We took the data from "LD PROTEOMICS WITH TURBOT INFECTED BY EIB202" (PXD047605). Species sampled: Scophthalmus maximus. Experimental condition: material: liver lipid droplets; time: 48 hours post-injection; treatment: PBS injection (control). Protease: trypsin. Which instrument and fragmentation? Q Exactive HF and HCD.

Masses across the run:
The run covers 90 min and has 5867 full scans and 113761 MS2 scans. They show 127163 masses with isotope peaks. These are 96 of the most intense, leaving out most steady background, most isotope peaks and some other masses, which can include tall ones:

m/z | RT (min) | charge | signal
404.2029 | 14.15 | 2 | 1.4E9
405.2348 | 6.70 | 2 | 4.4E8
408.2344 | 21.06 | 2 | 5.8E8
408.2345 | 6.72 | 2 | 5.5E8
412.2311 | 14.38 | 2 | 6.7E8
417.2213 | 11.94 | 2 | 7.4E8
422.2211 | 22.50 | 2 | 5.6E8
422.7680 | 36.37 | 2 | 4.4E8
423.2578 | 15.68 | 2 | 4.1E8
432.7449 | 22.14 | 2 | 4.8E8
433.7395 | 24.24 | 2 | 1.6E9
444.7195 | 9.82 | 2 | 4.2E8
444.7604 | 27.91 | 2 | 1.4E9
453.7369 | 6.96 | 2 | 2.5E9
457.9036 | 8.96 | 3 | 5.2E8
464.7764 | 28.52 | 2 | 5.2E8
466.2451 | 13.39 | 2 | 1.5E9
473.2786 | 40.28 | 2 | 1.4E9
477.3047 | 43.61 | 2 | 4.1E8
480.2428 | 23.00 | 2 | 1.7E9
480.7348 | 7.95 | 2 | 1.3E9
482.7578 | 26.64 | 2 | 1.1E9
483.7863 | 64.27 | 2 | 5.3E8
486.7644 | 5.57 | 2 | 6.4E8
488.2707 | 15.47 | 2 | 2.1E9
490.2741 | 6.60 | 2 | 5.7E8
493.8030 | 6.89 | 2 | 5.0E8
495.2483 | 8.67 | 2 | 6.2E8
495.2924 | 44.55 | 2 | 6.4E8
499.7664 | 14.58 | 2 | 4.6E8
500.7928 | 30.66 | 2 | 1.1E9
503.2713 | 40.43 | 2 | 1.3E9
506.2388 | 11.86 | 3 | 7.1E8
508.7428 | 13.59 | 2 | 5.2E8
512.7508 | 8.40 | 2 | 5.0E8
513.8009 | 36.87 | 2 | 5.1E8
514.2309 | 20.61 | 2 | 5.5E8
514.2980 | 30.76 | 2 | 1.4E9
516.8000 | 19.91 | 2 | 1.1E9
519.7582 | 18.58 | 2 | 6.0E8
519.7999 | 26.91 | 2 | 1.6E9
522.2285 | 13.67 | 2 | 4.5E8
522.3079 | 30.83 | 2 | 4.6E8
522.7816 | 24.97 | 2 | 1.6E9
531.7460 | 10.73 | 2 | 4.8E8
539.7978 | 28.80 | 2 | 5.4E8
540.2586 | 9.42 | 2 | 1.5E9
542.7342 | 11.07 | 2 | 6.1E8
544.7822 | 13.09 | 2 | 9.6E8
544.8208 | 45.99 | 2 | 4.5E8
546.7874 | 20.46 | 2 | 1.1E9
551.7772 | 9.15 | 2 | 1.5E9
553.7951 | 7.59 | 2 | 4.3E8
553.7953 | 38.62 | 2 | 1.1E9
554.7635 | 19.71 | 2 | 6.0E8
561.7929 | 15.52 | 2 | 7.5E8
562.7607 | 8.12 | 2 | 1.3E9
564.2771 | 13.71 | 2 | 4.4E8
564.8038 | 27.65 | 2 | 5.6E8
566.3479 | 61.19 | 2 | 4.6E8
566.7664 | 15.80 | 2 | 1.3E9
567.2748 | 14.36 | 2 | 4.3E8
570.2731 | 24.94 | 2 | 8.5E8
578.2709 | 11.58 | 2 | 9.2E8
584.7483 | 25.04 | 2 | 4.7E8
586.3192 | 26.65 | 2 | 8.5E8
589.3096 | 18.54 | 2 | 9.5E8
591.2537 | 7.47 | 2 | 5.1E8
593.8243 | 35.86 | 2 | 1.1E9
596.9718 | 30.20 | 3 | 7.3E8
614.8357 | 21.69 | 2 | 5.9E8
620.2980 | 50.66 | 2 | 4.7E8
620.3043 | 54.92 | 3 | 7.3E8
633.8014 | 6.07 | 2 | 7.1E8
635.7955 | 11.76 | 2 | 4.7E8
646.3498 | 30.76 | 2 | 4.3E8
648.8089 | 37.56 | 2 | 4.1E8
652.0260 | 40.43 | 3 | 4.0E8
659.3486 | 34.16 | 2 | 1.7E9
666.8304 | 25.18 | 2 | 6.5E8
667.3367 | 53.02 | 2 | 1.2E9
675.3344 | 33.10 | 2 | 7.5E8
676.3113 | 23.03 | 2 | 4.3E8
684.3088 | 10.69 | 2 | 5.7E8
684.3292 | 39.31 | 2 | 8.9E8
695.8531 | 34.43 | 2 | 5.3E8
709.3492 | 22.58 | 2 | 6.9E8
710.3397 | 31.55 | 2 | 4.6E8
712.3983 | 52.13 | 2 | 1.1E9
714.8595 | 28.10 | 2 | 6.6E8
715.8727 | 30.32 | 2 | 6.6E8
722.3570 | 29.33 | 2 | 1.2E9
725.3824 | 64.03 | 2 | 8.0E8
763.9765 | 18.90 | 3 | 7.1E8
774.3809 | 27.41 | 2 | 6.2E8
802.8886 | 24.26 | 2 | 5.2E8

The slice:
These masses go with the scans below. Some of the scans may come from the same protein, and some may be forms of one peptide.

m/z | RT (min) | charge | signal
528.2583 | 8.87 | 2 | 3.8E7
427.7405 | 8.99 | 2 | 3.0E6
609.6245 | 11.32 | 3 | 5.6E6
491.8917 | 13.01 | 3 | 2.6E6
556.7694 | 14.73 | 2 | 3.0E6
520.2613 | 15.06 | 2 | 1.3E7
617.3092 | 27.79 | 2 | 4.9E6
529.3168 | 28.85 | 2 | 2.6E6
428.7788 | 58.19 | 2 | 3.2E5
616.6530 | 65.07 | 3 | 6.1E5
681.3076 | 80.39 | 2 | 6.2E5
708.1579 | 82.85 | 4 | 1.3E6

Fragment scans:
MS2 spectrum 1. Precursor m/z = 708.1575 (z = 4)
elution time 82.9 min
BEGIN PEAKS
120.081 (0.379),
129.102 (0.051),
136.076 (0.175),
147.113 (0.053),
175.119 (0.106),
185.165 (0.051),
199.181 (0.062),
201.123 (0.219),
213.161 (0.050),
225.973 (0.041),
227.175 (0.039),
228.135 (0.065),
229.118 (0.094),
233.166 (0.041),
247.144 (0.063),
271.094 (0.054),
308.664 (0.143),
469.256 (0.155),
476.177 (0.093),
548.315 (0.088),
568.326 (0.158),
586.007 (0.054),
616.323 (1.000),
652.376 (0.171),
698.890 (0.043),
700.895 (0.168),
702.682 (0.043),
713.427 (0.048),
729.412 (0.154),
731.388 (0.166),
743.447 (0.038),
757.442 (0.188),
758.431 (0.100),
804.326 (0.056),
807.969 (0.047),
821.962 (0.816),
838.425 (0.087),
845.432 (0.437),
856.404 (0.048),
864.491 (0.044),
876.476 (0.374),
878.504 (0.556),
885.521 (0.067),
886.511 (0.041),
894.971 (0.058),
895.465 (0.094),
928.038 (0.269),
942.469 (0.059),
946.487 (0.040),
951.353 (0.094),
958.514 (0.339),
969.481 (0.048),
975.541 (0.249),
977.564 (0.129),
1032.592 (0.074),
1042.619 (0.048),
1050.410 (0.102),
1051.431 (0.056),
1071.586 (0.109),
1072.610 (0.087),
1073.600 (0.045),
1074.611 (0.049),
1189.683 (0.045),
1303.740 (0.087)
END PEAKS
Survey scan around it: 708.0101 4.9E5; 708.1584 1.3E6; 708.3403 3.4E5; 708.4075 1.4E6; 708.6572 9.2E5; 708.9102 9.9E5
Annotation:
| m/z | ion |
|---|---|
| 120.081 | imm. F |
| 175.119 | y1 |
| 185.165 | internal LV-CO |
| 199.181 | internal II-CO |
| 213.161 | internal LV |
| 227.175 | internal II |
| 247.144 | internal VF |
| 308.664 | y5++ |
| 548.315 | b15+++ |
| 586.007 | b16+++ |
| 616.323 | y5 |
| 652.376 | b12++ |
| 700.895 | b13++ |
| 729.412 | y6 |
| 757.442 | b14++ |
| 821.962 | b15++ |
| 876.476 | y7 |
| 878.504 | b16++ |
| 928.038 | b17++ |
| 958.514 | y8-NH3 |
| 975.541 | y8 |
| 977.564 | b18++ |
| 1072.610 | b10-NH3 |
| 1074.611 | y9 |
| 1303.740 | b12 |
ID: KAQLVIIAHDVDPIELVVFLPALC[Carbamidomethyl]R [strong]
Protein: 60S ribosomal protein L7a (F2P81_016216, A0A6A4SKK0)
Probably mixed in: DLNNEM[Oxidation]AM[Oxidation]VLINYVFFR (3+), giving b2 229.118, y3 469.256, y4 568.326, y5 731.388, y6 845.432, b8 951.353

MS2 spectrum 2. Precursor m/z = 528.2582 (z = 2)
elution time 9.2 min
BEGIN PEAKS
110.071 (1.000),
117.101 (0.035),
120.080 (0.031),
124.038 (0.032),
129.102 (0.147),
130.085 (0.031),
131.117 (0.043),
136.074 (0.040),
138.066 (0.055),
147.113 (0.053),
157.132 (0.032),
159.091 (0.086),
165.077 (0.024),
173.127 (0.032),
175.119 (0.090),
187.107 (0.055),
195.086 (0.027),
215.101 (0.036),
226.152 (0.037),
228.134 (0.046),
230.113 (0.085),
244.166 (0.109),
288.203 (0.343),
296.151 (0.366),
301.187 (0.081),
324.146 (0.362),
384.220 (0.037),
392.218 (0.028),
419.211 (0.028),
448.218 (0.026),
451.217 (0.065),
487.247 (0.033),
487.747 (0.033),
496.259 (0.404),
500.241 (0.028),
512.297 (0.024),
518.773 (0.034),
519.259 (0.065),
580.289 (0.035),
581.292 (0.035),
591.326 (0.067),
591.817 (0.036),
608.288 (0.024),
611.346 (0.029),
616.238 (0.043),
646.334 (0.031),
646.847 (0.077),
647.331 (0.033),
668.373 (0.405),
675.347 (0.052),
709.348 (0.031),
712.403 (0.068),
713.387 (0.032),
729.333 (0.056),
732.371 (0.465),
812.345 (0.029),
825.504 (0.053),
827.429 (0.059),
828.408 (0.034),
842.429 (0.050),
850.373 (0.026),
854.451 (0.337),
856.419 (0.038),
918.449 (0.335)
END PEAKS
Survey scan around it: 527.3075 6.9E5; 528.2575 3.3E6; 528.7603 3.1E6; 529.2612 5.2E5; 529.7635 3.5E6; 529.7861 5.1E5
Annotation:
| m/z | ion |
|---|---|
| 110.071 | imm. H |
| 129.102 | y1-H2O |
| 130.085 | y1-NH3 |
| 147.113 | y1 |
| 159.091 | imm. W |
| 228.134 | internal GGI |
| 244.166 | y2 |
| 296.151 | a2 |
| 301.187 | y3 |
| 324.146 | b2 |
| 448.218 | y4 |
| 451.217 | y9-NH3++ |
| 496.259 | precursor-CH4SO++ |
| 608.288 | b6 |
| 668.373 | y8-CH4SO |
| 675.347 | y7 |
| 732.371 | y8 |
| 812.345 | b8 |
| 854.451 | y9-CH4SO |
| 918.449 | y9 |
ID: HWGGGIM[Oxidation]GPK [very strong]
Protein: 60S ribosomal protein L7a (F2P81_016216, A0A6A4SKK0)

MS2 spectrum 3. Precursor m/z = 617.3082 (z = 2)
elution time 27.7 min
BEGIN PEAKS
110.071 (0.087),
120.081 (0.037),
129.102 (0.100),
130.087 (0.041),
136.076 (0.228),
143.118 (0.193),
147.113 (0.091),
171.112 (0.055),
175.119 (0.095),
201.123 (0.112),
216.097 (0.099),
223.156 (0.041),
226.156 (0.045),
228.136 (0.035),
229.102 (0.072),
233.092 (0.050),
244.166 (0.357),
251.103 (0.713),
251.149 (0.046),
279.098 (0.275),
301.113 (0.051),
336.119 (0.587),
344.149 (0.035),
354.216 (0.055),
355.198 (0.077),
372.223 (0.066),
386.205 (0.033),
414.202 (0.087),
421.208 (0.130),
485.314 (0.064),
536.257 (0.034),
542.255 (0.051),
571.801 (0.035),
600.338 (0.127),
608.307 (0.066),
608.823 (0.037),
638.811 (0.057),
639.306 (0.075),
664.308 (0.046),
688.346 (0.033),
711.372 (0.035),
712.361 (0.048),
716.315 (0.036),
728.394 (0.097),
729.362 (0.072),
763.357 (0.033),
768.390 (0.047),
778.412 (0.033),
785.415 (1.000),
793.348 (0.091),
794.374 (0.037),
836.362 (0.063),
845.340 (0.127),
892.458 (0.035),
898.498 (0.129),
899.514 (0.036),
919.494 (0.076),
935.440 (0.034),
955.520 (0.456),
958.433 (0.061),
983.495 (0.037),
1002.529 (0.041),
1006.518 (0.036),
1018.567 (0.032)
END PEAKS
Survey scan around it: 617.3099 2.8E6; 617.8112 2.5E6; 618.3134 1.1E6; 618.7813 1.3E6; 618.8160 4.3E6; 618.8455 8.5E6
Annotation:
| m/z | ion |
|---|---|
| 129.102 | y1-H2O |
| 130.087 | y1-NH3 |
| 136.076 | imm. Y |
| 143.118 | internal GI-CO |
| 147.113 | y1 |
| 171.112 | internal GI |
| 226.156 | y2-H2O |
| 228.136 | internal GIG |
| 244.166 | y2 |
| 251.103 | a2 |
| 279.098 | b2 |
| 301.113 | internal GQD |
| 336.119 | b3 |
| 354.216 | y3-H2O |
| 355.198 | y3-NH3 |
| 372.223 | y3 |
| 600.338 | y5 |
| 608.307 | precursor-H2O++ |
| 711.372 | y6-NH3 |
| 728.394 | y6 |
| 768.390 | y7-NH3 |
| 785.415 | y7 |
| 898.498 | y8 |
| 955.520 | y9 |
ID: N[Deamidated]YGIGQDIQPK [very strong]
Protein: 60S ribosomal protein L7a (F2P81_016216, A0A6A4SKK0)

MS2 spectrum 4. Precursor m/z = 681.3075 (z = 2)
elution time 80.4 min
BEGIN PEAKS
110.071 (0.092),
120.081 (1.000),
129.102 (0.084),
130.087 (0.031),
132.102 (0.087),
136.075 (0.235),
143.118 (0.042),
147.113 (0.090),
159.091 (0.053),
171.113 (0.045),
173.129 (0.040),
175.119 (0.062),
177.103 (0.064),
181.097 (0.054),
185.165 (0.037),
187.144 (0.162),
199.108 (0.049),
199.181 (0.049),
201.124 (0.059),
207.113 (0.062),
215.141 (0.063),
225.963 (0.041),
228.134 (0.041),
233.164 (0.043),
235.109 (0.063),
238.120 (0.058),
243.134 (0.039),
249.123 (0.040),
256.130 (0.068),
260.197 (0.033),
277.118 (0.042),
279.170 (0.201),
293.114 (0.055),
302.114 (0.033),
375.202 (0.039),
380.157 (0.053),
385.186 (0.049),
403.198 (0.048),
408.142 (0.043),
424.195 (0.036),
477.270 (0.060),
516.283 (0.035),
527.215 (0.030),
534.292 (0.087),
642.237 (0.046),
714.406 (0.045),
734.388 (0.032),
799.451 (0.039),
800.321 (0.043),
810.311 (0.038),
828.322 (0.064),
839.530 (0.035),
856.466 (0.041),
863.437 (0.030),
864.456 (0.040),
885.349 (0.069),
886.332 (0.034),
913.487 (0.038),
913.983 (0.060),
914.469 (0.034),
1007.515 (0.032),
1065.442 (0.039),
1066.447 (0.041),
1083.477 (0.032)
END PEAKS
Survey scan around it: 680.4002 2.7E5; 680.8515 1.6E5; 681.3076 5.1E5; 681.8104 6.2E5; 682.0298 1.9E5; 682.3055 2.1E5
Annotation:
| m/z | ion |
|---|---|
| 120.081 | imm. F |
| 132.102 | y1 |
| 136.075 | imm. Y |
| 159.091 | imm. W |
| 171.113 | internal PT-CO |
| 181.097 | internal PT-H2O |
| 199.108 | internal PT |
| 207.113 | a2 |
| 235.109 | b2 |
| 238.120 | internal GPT-H2O |
| 249.123 | internal TF |
| 256.130 | internal GPT |
| 279.170 | y2 |
| 293.114 | internal YE |
| 302.114 | internal DW |
| 380.157 | b3-H2O |
| 403.198 | internal GPTF |
| 408.142 | internal YED |
| 477.270 | y4 |
| 516.283 | y5-H2O |
| 527.215 | b4 |
| 534.292 | y5 |
| 642.237 | b5 |
| 800.321 | a6 |
| 810.311 | b6-H2O |
| 828.322 | b6 |
| 885.349 | b7 |
| 1065.442 | b9-H2O |
| 1066.447 | b9-H2O isotope |
ID: FSYEDWGPTFL [very strong]
Protein: Iodothyronine deiodinase (F2P81_005700, A0A6A4TCN6)

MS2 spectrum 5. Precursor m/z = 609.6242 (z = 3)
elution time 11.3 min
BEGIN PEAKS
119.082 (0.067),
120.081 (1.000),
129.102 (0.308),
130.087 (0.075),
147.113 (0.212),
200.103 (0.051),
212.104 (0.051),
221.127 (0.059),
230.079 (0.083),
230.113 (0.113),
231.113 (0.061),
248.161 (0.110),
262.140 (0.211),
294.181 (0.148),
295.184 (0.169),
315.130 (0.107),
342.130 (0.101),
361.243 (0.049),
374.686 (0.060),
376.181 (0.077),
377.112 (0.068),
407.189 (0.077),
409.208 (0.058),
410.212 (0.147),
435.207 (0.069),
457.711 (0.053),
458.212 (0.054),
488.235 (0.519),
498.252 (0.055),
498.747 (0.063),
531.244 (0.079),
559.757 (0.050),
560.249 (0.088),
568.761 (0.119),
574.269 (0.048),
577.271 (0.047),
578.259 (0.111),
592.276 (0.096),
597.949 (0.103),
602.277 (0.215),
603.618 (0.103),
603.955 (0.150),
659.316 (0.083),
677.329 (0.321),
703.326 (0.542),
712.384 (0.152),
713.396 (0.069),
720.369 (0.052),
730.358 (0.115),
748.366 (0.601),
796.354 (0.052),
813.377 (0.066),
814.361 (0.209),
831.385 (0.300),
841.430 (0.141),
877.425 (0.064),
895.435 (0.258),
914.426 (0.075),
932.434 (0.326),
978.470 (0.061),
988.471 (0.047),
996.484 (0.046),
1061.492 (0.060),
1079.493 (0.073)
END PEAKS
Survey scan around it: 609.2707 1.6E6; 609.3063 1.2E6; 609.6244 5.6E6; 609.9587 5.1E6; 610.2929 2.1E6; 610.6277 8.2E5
Annotation:
| m/z | ion |
|---|---|
| 120.081 | imm. F |
| 129.102 | y1-H2O |
| 130.087 | y1-NH3 |
| 147.113 | y1 |
| 212.104 | internal NP |
| 230.113 | internal TQ |
| 262.140 | y2 |
| 342.130 | internal PED |
| 374.686 | b7++ |
| 407.189 | y7-H2O++ |
| 457.711 | y8-H2O++ |
| 458.212 | y8-H2O++ isotope |
| 488.235 | y4 |
| 498.747 | b9++ |
| 531.244 | y9-H2O++ |
| 560.249 | b5-H2O |
| 578.259 | b5 |
| 602.277 | y5 |
| 603.618 | precursor-H2O+++ |
| 603.955 | precursor-NH3+++ |
| 659.316 | b6-H2O |
| 677.329 | b6 |
| 703.326 | y6 |
| 720.369 | a7 |
| 730.358 | b7-H2O |
| 748.366 | b7 |
| 813.377 | y7-H2O |
| 814.361 | y7-NH3 |
| 831.385 | y7 |
| 877.425 | b8-H2O |
| 895.435 | b8 |
| 914.426 | y8-H2O |
| 932.434 | y8 |
| 978.470 | b9-H2O |
| 996.484 | b9 |
| 1061.492 | y9-H2O |
| 1079.493 | y9 |
ID: KTC[Carbamidomethyl]TSVAFTQTNPEDK [very strong]
Protein: 60S ribosomal protein L7a (F2P81_016216, A0A6A4SKK0)
Probably mixed in: DNM[Oxidation]ESTYLTK (2+), giving b2 230.079, y2 248.161, y3 361.243, b3 377.112, y6 712.384, y7 841.430, y8 988.471

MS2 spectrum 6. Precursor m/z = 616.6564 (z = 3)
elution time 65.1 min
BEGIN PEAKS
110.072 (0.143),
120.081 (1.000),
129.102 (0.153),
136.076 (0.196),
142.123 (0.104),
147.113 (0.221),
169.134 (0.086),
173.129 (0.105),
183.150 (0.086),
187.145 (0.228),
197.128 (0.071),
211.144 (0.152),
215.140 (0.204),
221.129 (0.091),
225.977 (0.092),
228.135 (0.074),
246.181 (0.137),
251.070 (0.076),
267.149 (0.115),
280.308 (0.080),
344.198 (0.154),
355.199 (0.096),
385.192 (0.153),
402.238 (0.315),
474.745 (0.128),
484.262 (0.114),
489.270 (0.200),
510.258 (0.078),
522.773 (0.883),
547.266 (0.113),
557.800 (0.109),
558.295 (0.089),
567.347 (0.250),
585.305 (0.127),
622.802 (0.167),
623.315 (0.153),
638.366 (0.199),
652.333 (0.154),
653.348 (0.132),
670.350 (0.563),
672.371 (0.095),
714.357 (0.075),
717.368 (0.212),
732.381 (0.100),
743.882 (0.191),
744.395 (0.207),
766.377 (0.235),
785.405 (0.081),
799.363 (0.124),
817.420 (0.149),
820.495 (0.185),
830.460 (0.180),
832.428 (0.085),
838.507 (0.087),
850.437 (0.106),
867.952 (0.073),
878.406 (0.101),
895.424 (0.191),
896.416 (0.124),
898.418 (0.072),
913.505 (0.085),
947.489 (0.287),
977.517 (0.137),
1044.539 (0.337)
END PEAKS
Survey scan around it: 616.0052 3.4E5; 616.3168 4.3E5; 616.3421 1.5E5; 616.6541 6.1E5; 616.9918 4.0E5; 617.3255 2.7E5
Annotation: none
ID: unidentified

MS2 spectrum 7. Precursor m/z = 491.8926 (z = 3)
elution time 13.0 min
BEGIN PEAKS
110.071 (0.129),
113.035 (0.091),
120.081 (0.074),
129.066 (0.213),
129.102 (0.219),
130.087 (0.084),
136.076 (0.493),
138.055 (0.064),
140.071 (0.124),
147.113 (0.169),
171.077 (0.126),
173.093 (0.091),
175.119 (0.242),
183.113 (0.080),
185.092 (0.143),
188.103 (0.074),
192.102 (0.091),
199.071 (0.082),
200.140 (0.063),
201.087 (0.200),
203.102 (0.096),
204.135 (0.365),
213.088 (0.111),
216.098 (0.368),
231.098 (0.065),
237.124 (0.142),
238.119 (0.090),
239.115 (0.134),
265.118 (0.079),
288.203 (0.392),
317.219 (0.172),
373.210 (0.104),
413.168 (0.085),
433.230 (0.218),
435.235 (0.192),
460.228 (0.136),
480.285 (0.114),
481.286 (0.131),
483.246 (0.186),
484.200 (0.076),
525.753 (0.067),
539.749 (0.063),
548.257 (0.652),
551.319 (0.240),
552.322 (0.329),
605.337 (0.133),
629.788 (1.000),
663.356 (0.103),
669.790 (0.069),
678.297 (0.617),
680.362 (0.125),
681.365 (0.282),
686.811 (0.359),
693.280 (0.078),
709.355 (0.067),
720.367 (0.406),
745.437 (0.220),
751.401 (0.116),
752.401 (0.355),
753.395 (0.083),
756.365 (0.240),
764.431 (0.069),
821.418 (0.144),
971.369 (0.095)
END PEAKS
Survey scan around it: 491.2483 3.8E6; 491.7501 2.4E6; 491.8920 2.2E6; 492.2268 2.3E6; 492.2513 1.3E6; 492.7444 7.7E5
Annotation:
| m/z | ion |
|---|---|
| 136.076 | imm. Y |
| 175.119 | y1 |
| 188.103 | a2 |
| 199.071 | b2-NH3 |
| 216.098 | b2 |
| 288.203 | y2 |
| 433.230 | y6++ |
| 539.749 | y8-NH3++ |
| 548.257 | y8++ |
| 629.788 | y9++ |
| 678.297 | y10-NH3++ |
| 686.811 | y10++ |
| 709.355 | y5 |
ID: TNYN[Deamidated]DRYEEIR [strong]
Protein: 60S ribosomal protein L7a (F2P81_016216, A0A6A4SKK0)

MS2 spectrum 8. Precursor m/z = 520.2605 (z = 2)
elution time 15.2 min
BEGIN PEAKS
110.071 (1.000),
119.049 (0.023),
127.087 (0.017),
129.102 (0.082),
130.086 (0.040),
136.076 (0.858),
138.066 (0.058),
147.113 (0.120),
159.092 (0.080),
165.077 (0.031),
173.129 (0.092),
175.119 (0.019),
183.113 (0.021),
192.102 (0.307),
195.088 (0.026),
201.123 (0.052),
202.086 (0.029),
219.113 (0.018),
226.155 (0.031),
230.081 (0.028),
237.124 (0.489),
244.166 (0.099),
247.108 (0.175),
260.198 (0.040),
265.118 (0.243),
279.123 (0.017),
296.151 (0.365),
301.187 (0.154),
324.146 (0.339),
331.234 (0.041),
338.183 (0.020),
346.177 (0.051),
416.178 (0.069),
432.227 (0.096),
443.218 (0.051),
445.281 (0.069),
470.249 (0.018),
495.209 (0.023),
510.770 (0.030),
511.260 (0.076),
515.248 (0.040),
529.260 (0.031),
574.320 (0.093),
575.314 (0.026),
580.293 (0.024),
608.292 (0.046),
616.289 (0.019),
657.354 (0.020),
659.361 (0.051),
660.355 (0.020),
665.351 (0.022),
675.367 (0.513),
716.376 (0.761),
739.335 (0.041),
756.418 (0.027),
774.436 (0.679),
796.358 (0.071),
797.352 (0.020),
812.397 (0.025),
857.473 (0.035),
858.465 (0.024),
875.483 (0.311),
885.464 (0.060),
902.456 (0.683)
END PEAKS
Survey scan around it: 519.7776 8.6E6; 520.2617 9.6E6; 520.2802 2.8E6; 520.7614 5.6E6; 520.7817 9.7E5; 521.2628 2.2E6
Against scan 2, this peptide measures about 16.00 Da lighter. The peaks in common include scan 2's b2, b6, y1, y2 and y3. Moved by the same mass: scan 2's b8 to 796.358, y4 to 432.227, y7 to 659.361, y8 to 716.376, y9 to 902.456.
Annotation:
| m/z | ion |
|---|---|
| 110.071 | imm. H |
| 129.102 | y1-H2O |
| 130.086 | y1-NH3 |
| 147.113 | y1 |
| 159.092 | imm. W |
| 226.155 | y2-H2O |
| 244.166 | y2 |
| 296.151 | a2 |
| 301.187 | y3 |
| 324.146 | b2 |
| 432.227 | y4 |
| 443.218 | y9-NH3++ |
| 495.209 | b5 |
| 511.260 | precursor-H2O++ |
| 608.292 | b6 |
| 659.361 | y7 |
| 716.376 | y8 |
| 739.335 | b7 |
| 796.358 | b8 |
| 902.456 | y9 |
ID: HWGGGIMGPK [very strong]
Protein: 60S ribosomal protein L7a (F2P81_016216, A0A6A4SKK0)
Probably mixed in: YTVTENALK (2+), giving y2 260.198, b2 265.118, y3 331.234, y5 574.320, y6 675.367, y7 774.436, y8 875.483

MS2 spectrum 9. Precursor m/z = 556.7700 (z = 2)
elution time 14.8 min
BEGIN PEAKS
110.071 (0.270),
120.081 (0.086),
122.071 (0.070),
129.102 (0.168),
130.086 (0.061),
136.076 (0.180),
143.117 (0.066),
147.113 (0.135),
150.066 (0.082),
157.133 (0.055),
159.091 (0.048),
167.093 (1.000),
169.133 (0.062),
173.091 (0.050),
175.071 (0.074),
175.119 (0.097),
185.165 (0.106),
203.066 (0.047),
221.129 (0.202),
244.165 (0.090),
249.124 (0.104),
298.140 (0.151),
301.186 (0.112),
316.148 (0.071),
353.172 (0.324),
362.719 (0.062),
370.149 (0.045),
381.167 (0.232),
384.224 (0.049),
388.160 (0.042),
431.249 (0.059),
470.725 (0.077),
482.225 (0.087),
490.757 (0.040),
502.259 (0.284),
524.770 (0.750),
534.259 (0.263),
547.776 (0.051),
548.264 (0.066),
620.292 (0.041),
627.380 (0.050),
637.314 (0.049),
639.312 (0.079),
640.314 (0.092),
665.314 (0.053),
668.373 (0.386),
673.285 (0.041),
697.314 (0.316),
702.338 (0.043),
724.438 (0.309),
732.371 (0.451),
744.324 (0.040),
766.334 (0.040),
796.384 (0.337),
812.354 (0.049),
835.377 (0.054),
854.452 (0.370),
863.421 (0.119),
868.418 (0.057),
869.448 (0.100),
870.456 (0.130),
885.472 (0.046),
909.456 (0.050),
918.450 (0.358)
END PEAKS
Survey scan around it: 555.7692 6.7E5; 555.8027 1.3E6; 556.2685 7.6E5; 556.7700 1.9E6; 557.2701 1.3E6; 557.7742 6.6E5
Relative to scan 2, the neutral mass is about 57.02 Da heavier. Shared peaks include that scan's y1, y2, y3, y8 and y9. Moved by the same mass: that scan's b2 to 381.167, b6 to 665.314.
Annotation:
| m/z | ion |
|---|---|
| 110.071 | imm. H |
| 129.102 | y1-H2O |
| 130.086 | y1-NH3 |
| 147.113 | y1 |
| 159.091 | imm. W |
| 167.093 | a1 |
| 244.165 | y2 |
| 301.186 | y3 |
| 353.172 | a2 |
| 381.167 | b2 |
| 384.224 | y4-CH4SO |
| 524.770 | precursor-CH4SO++ |
| 665.314 | b6 |
| 668.373 | y8-CH4SO |
| 732.371 | y8 |
| 812.354 | b7 |
| 854.452 | y9-CH4SO |
| 918.450 | y9 |
ID: H[Carbamidomethyl]WGGGIM[Oxidation]GPK [moderate]; [Carbamidomethyl]-HWGGGIM[Oxidation]GPK [very weak]
Same sequence; the site is what is uncertain.
Protein: 60S ribosomal protein L7a (F2P81_016216, A0A6A4SKK0)

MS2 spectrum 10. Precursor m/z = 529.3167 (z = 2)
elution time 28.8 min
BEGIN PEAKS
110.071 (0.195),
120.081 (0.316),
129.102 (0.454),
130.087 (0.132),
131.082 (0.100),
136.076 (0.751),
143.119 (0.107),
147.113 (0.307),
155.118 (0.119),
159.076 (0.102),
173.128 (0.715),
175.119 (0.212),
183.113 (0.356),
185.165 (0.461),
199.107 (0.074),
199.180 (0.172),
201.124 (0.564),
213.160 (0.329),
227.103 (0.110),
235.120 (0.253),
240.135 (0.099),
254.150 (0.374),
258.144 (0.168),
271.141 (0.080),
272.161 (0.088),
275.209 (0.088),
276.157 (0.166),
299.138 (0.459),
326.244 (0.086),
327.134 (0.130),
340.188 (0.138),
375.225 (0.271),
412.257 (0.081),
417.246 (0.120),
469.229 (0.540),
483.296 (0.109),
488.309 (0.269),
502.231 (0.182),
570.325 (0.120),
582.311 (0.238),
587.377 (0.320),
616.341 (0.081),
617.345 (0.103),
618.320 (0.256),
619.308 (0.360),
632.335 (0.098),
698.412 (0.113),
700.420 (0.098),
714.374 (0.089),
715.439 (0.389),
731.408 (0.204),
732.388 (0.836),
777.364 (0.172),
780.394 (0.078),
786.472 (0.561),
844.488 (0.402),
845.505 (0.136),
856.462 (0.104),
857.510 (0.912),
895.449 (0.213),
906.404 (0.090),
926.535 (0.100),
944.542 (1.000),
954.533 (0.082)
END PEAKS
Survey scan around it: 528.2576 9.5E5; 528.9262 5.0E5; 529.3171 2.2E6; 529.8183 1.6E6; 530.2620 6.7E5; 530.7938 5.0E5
Annotation:
| m/z | ion |
|---|---|
| 129.102 | y1-H2O |
| 130.087 | y1-NH3 |
| 131.082 | internal SA-CO |
| 147.113 | y1 |
| 159.076 | internal SA |
| 173.128 | a2 |
| 183.113 | b2-H2O |
| 185.165 | internal VL-CO |
| 201.124 | b2 |
| 213.160 | internal VL |
| 254.150 | b3-H2O |
| 258.144 | y2-H2O |
| 271.141 | internal AAQ |
| 272.161 | b3 |
| 276.157 | y2 |
| 375.225 | y3 |
| 412.257 | internal AQVL |
| 488.309 | y4 |
| 570.325 | b6 |
| 587.377 | y5 |
| 698.412 | y6-NH3 |
| 715.439 | y6 |
| 786.472 | y7 |
| 857.510 | y8 |
| 926.535 | y9-H2O |
| 944.542 | y9 |
ID: LSAAQVLVEK [very strong]
Protein: Iodothyronine deiodinase (F2P81_005700, A0A6A4TCN6)

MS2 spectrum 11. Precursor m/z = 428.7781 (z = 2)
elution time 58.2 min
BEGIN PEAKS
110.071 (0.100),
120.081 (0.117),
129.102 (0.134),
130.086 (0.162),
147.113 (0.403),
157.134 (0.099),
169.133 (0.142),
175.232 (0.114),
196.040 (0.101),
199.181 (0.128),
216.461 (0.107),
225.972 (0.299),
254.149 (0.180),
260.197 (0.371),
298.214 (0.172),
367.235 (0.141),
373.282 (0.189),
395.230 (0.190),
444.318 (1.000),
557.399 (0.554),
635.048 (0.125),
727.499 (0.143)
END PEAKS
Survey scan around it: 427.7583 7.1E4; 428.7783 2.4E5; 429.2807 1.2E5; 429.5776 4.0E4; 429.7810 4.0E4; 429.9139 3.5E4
Annotation:
| m/z | ion |
|---|---|
| 129.102 | y1-H2O |
| 130.086 | y1-NH3 |
| 147.113 | y1 |
| 260.197 | y2 |
| 298.214 | internal ILA |
| 373.282 | y3 |
| 395.230 | b4-H2O |
| 444.318 | y4 |
| 557.399 | y5 |
ID: EGILALLK [very strong]
Protein: Transmembrane protein 177 (F2P81_020923, A0A2U9C8J6)

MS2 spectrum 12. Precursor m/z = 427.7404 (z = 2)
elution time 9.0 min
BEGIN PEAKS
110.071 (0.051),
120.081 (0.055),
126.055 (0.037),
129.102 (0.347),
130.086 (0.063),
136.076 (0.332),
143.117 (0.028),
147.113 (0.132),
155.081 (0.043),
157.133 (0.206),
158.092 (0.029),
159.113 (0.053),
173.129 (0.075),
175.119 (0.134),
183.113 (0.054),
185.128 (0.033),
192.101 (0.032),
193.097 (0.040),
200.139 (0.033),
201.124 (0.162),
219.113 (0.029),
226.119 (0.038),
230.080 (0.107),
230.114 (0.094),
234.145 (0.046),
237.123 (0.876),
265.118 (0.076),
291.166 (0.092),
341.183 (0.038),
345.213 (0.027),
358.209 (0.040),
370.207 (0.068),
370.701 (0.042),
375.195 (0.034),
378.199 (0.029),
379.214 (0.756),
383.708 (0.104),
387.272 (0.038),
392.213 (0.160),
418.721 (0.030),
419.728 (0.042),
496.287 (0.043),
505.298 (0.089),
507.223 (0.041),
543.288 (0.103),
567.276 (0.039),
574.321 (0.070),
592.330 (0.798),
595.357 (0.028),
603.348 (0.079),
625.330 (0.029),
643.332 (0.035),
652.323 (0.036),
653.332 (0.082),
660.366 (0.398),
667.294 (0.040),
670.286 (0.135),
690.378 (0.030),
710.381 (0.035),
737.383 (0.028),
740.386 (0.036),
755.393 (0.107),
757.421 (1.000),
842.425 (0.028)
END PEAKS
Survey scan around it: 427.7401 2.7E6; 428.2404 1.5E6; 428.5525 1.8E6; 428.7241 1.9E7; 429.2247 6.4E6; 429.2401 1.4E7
Annotation: none
ID: no reliable match
Some peaks fit a peptide that may have been co-isolated: TYSLTGSK (2+), giving y1 147.113, y2 234.145, b2 265.118, y3 291.166, y4 392.213, y5 505.298, y6 592.330, y7 755.393

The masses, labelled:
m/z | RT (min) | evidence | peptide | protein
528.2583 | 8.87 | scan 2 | HWGGGIM[Oxidation]GPK | 60S ribosomal protein L7a (A0A6A4SKK0)
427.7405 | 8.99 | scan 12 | unassigned | -
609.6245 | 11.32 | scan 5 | KTC[Carbamidomethyl]TSVAFTQTNPEDK | 60S ribosomal protein L7a (A0A6A4SKK0)
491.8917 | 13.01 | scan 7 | TNYN[Deamidated]DRYEEIR | 60S ribosomal protein L7a (A0A6A4SKK0)
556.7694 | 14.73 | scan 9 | H[Carbamidomethyl]WGGGIM[Oxidation]GPK (site uncertain) | 60S ribosomal protein L7a (A0A6A4SKK0)
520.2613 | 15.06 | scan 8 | HWGGGIMGPK | 60S ribosomal protein L7a (A0A6A4SKK0)
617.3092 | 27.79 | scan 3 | N[Deamidated]YGIGQDIQPK | 60S ribosomal protein L7a (A0A6A4SKK0)
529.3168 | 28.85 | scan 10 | LSAAQVLVEK | Iodothyronine deiodinase (A0A6A4TCN6)
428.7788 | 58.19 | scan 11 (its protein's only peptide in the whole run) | EGILALLK | Transmembrane protein 177 (A0A2U9C8J6) (rests on one peptide)
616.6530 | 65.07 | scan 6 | unassigned | -
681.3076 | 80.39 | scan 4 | FSYEDWGPTFL | Iodothyronine deiodinase (A0A6A4TCN6)
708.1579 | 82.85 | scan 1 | KAQLVIIAHDVDPIELVVFLPALC[Carbamidomethyl]R | 60S ribosomal protein L7a (A0A6A4SKK0)

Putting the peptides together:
- Scans 1, 2, 3, 5, 7, 8 and 9: 5 peptides of 60S ribosomal protein L7a (F2P81_016216, A0A6A4SKK0). These scans cover residues 74-84, 187-211, 233-248, 260-270 and 272-281 of its 302 residues.
- Scans 4 and 10: 2 peptides of Iodothyronine deiodinase (F2P81_005700, A0A6A4TCN6). These scans cover residues 13-23 and 90-99 of its 212 residues.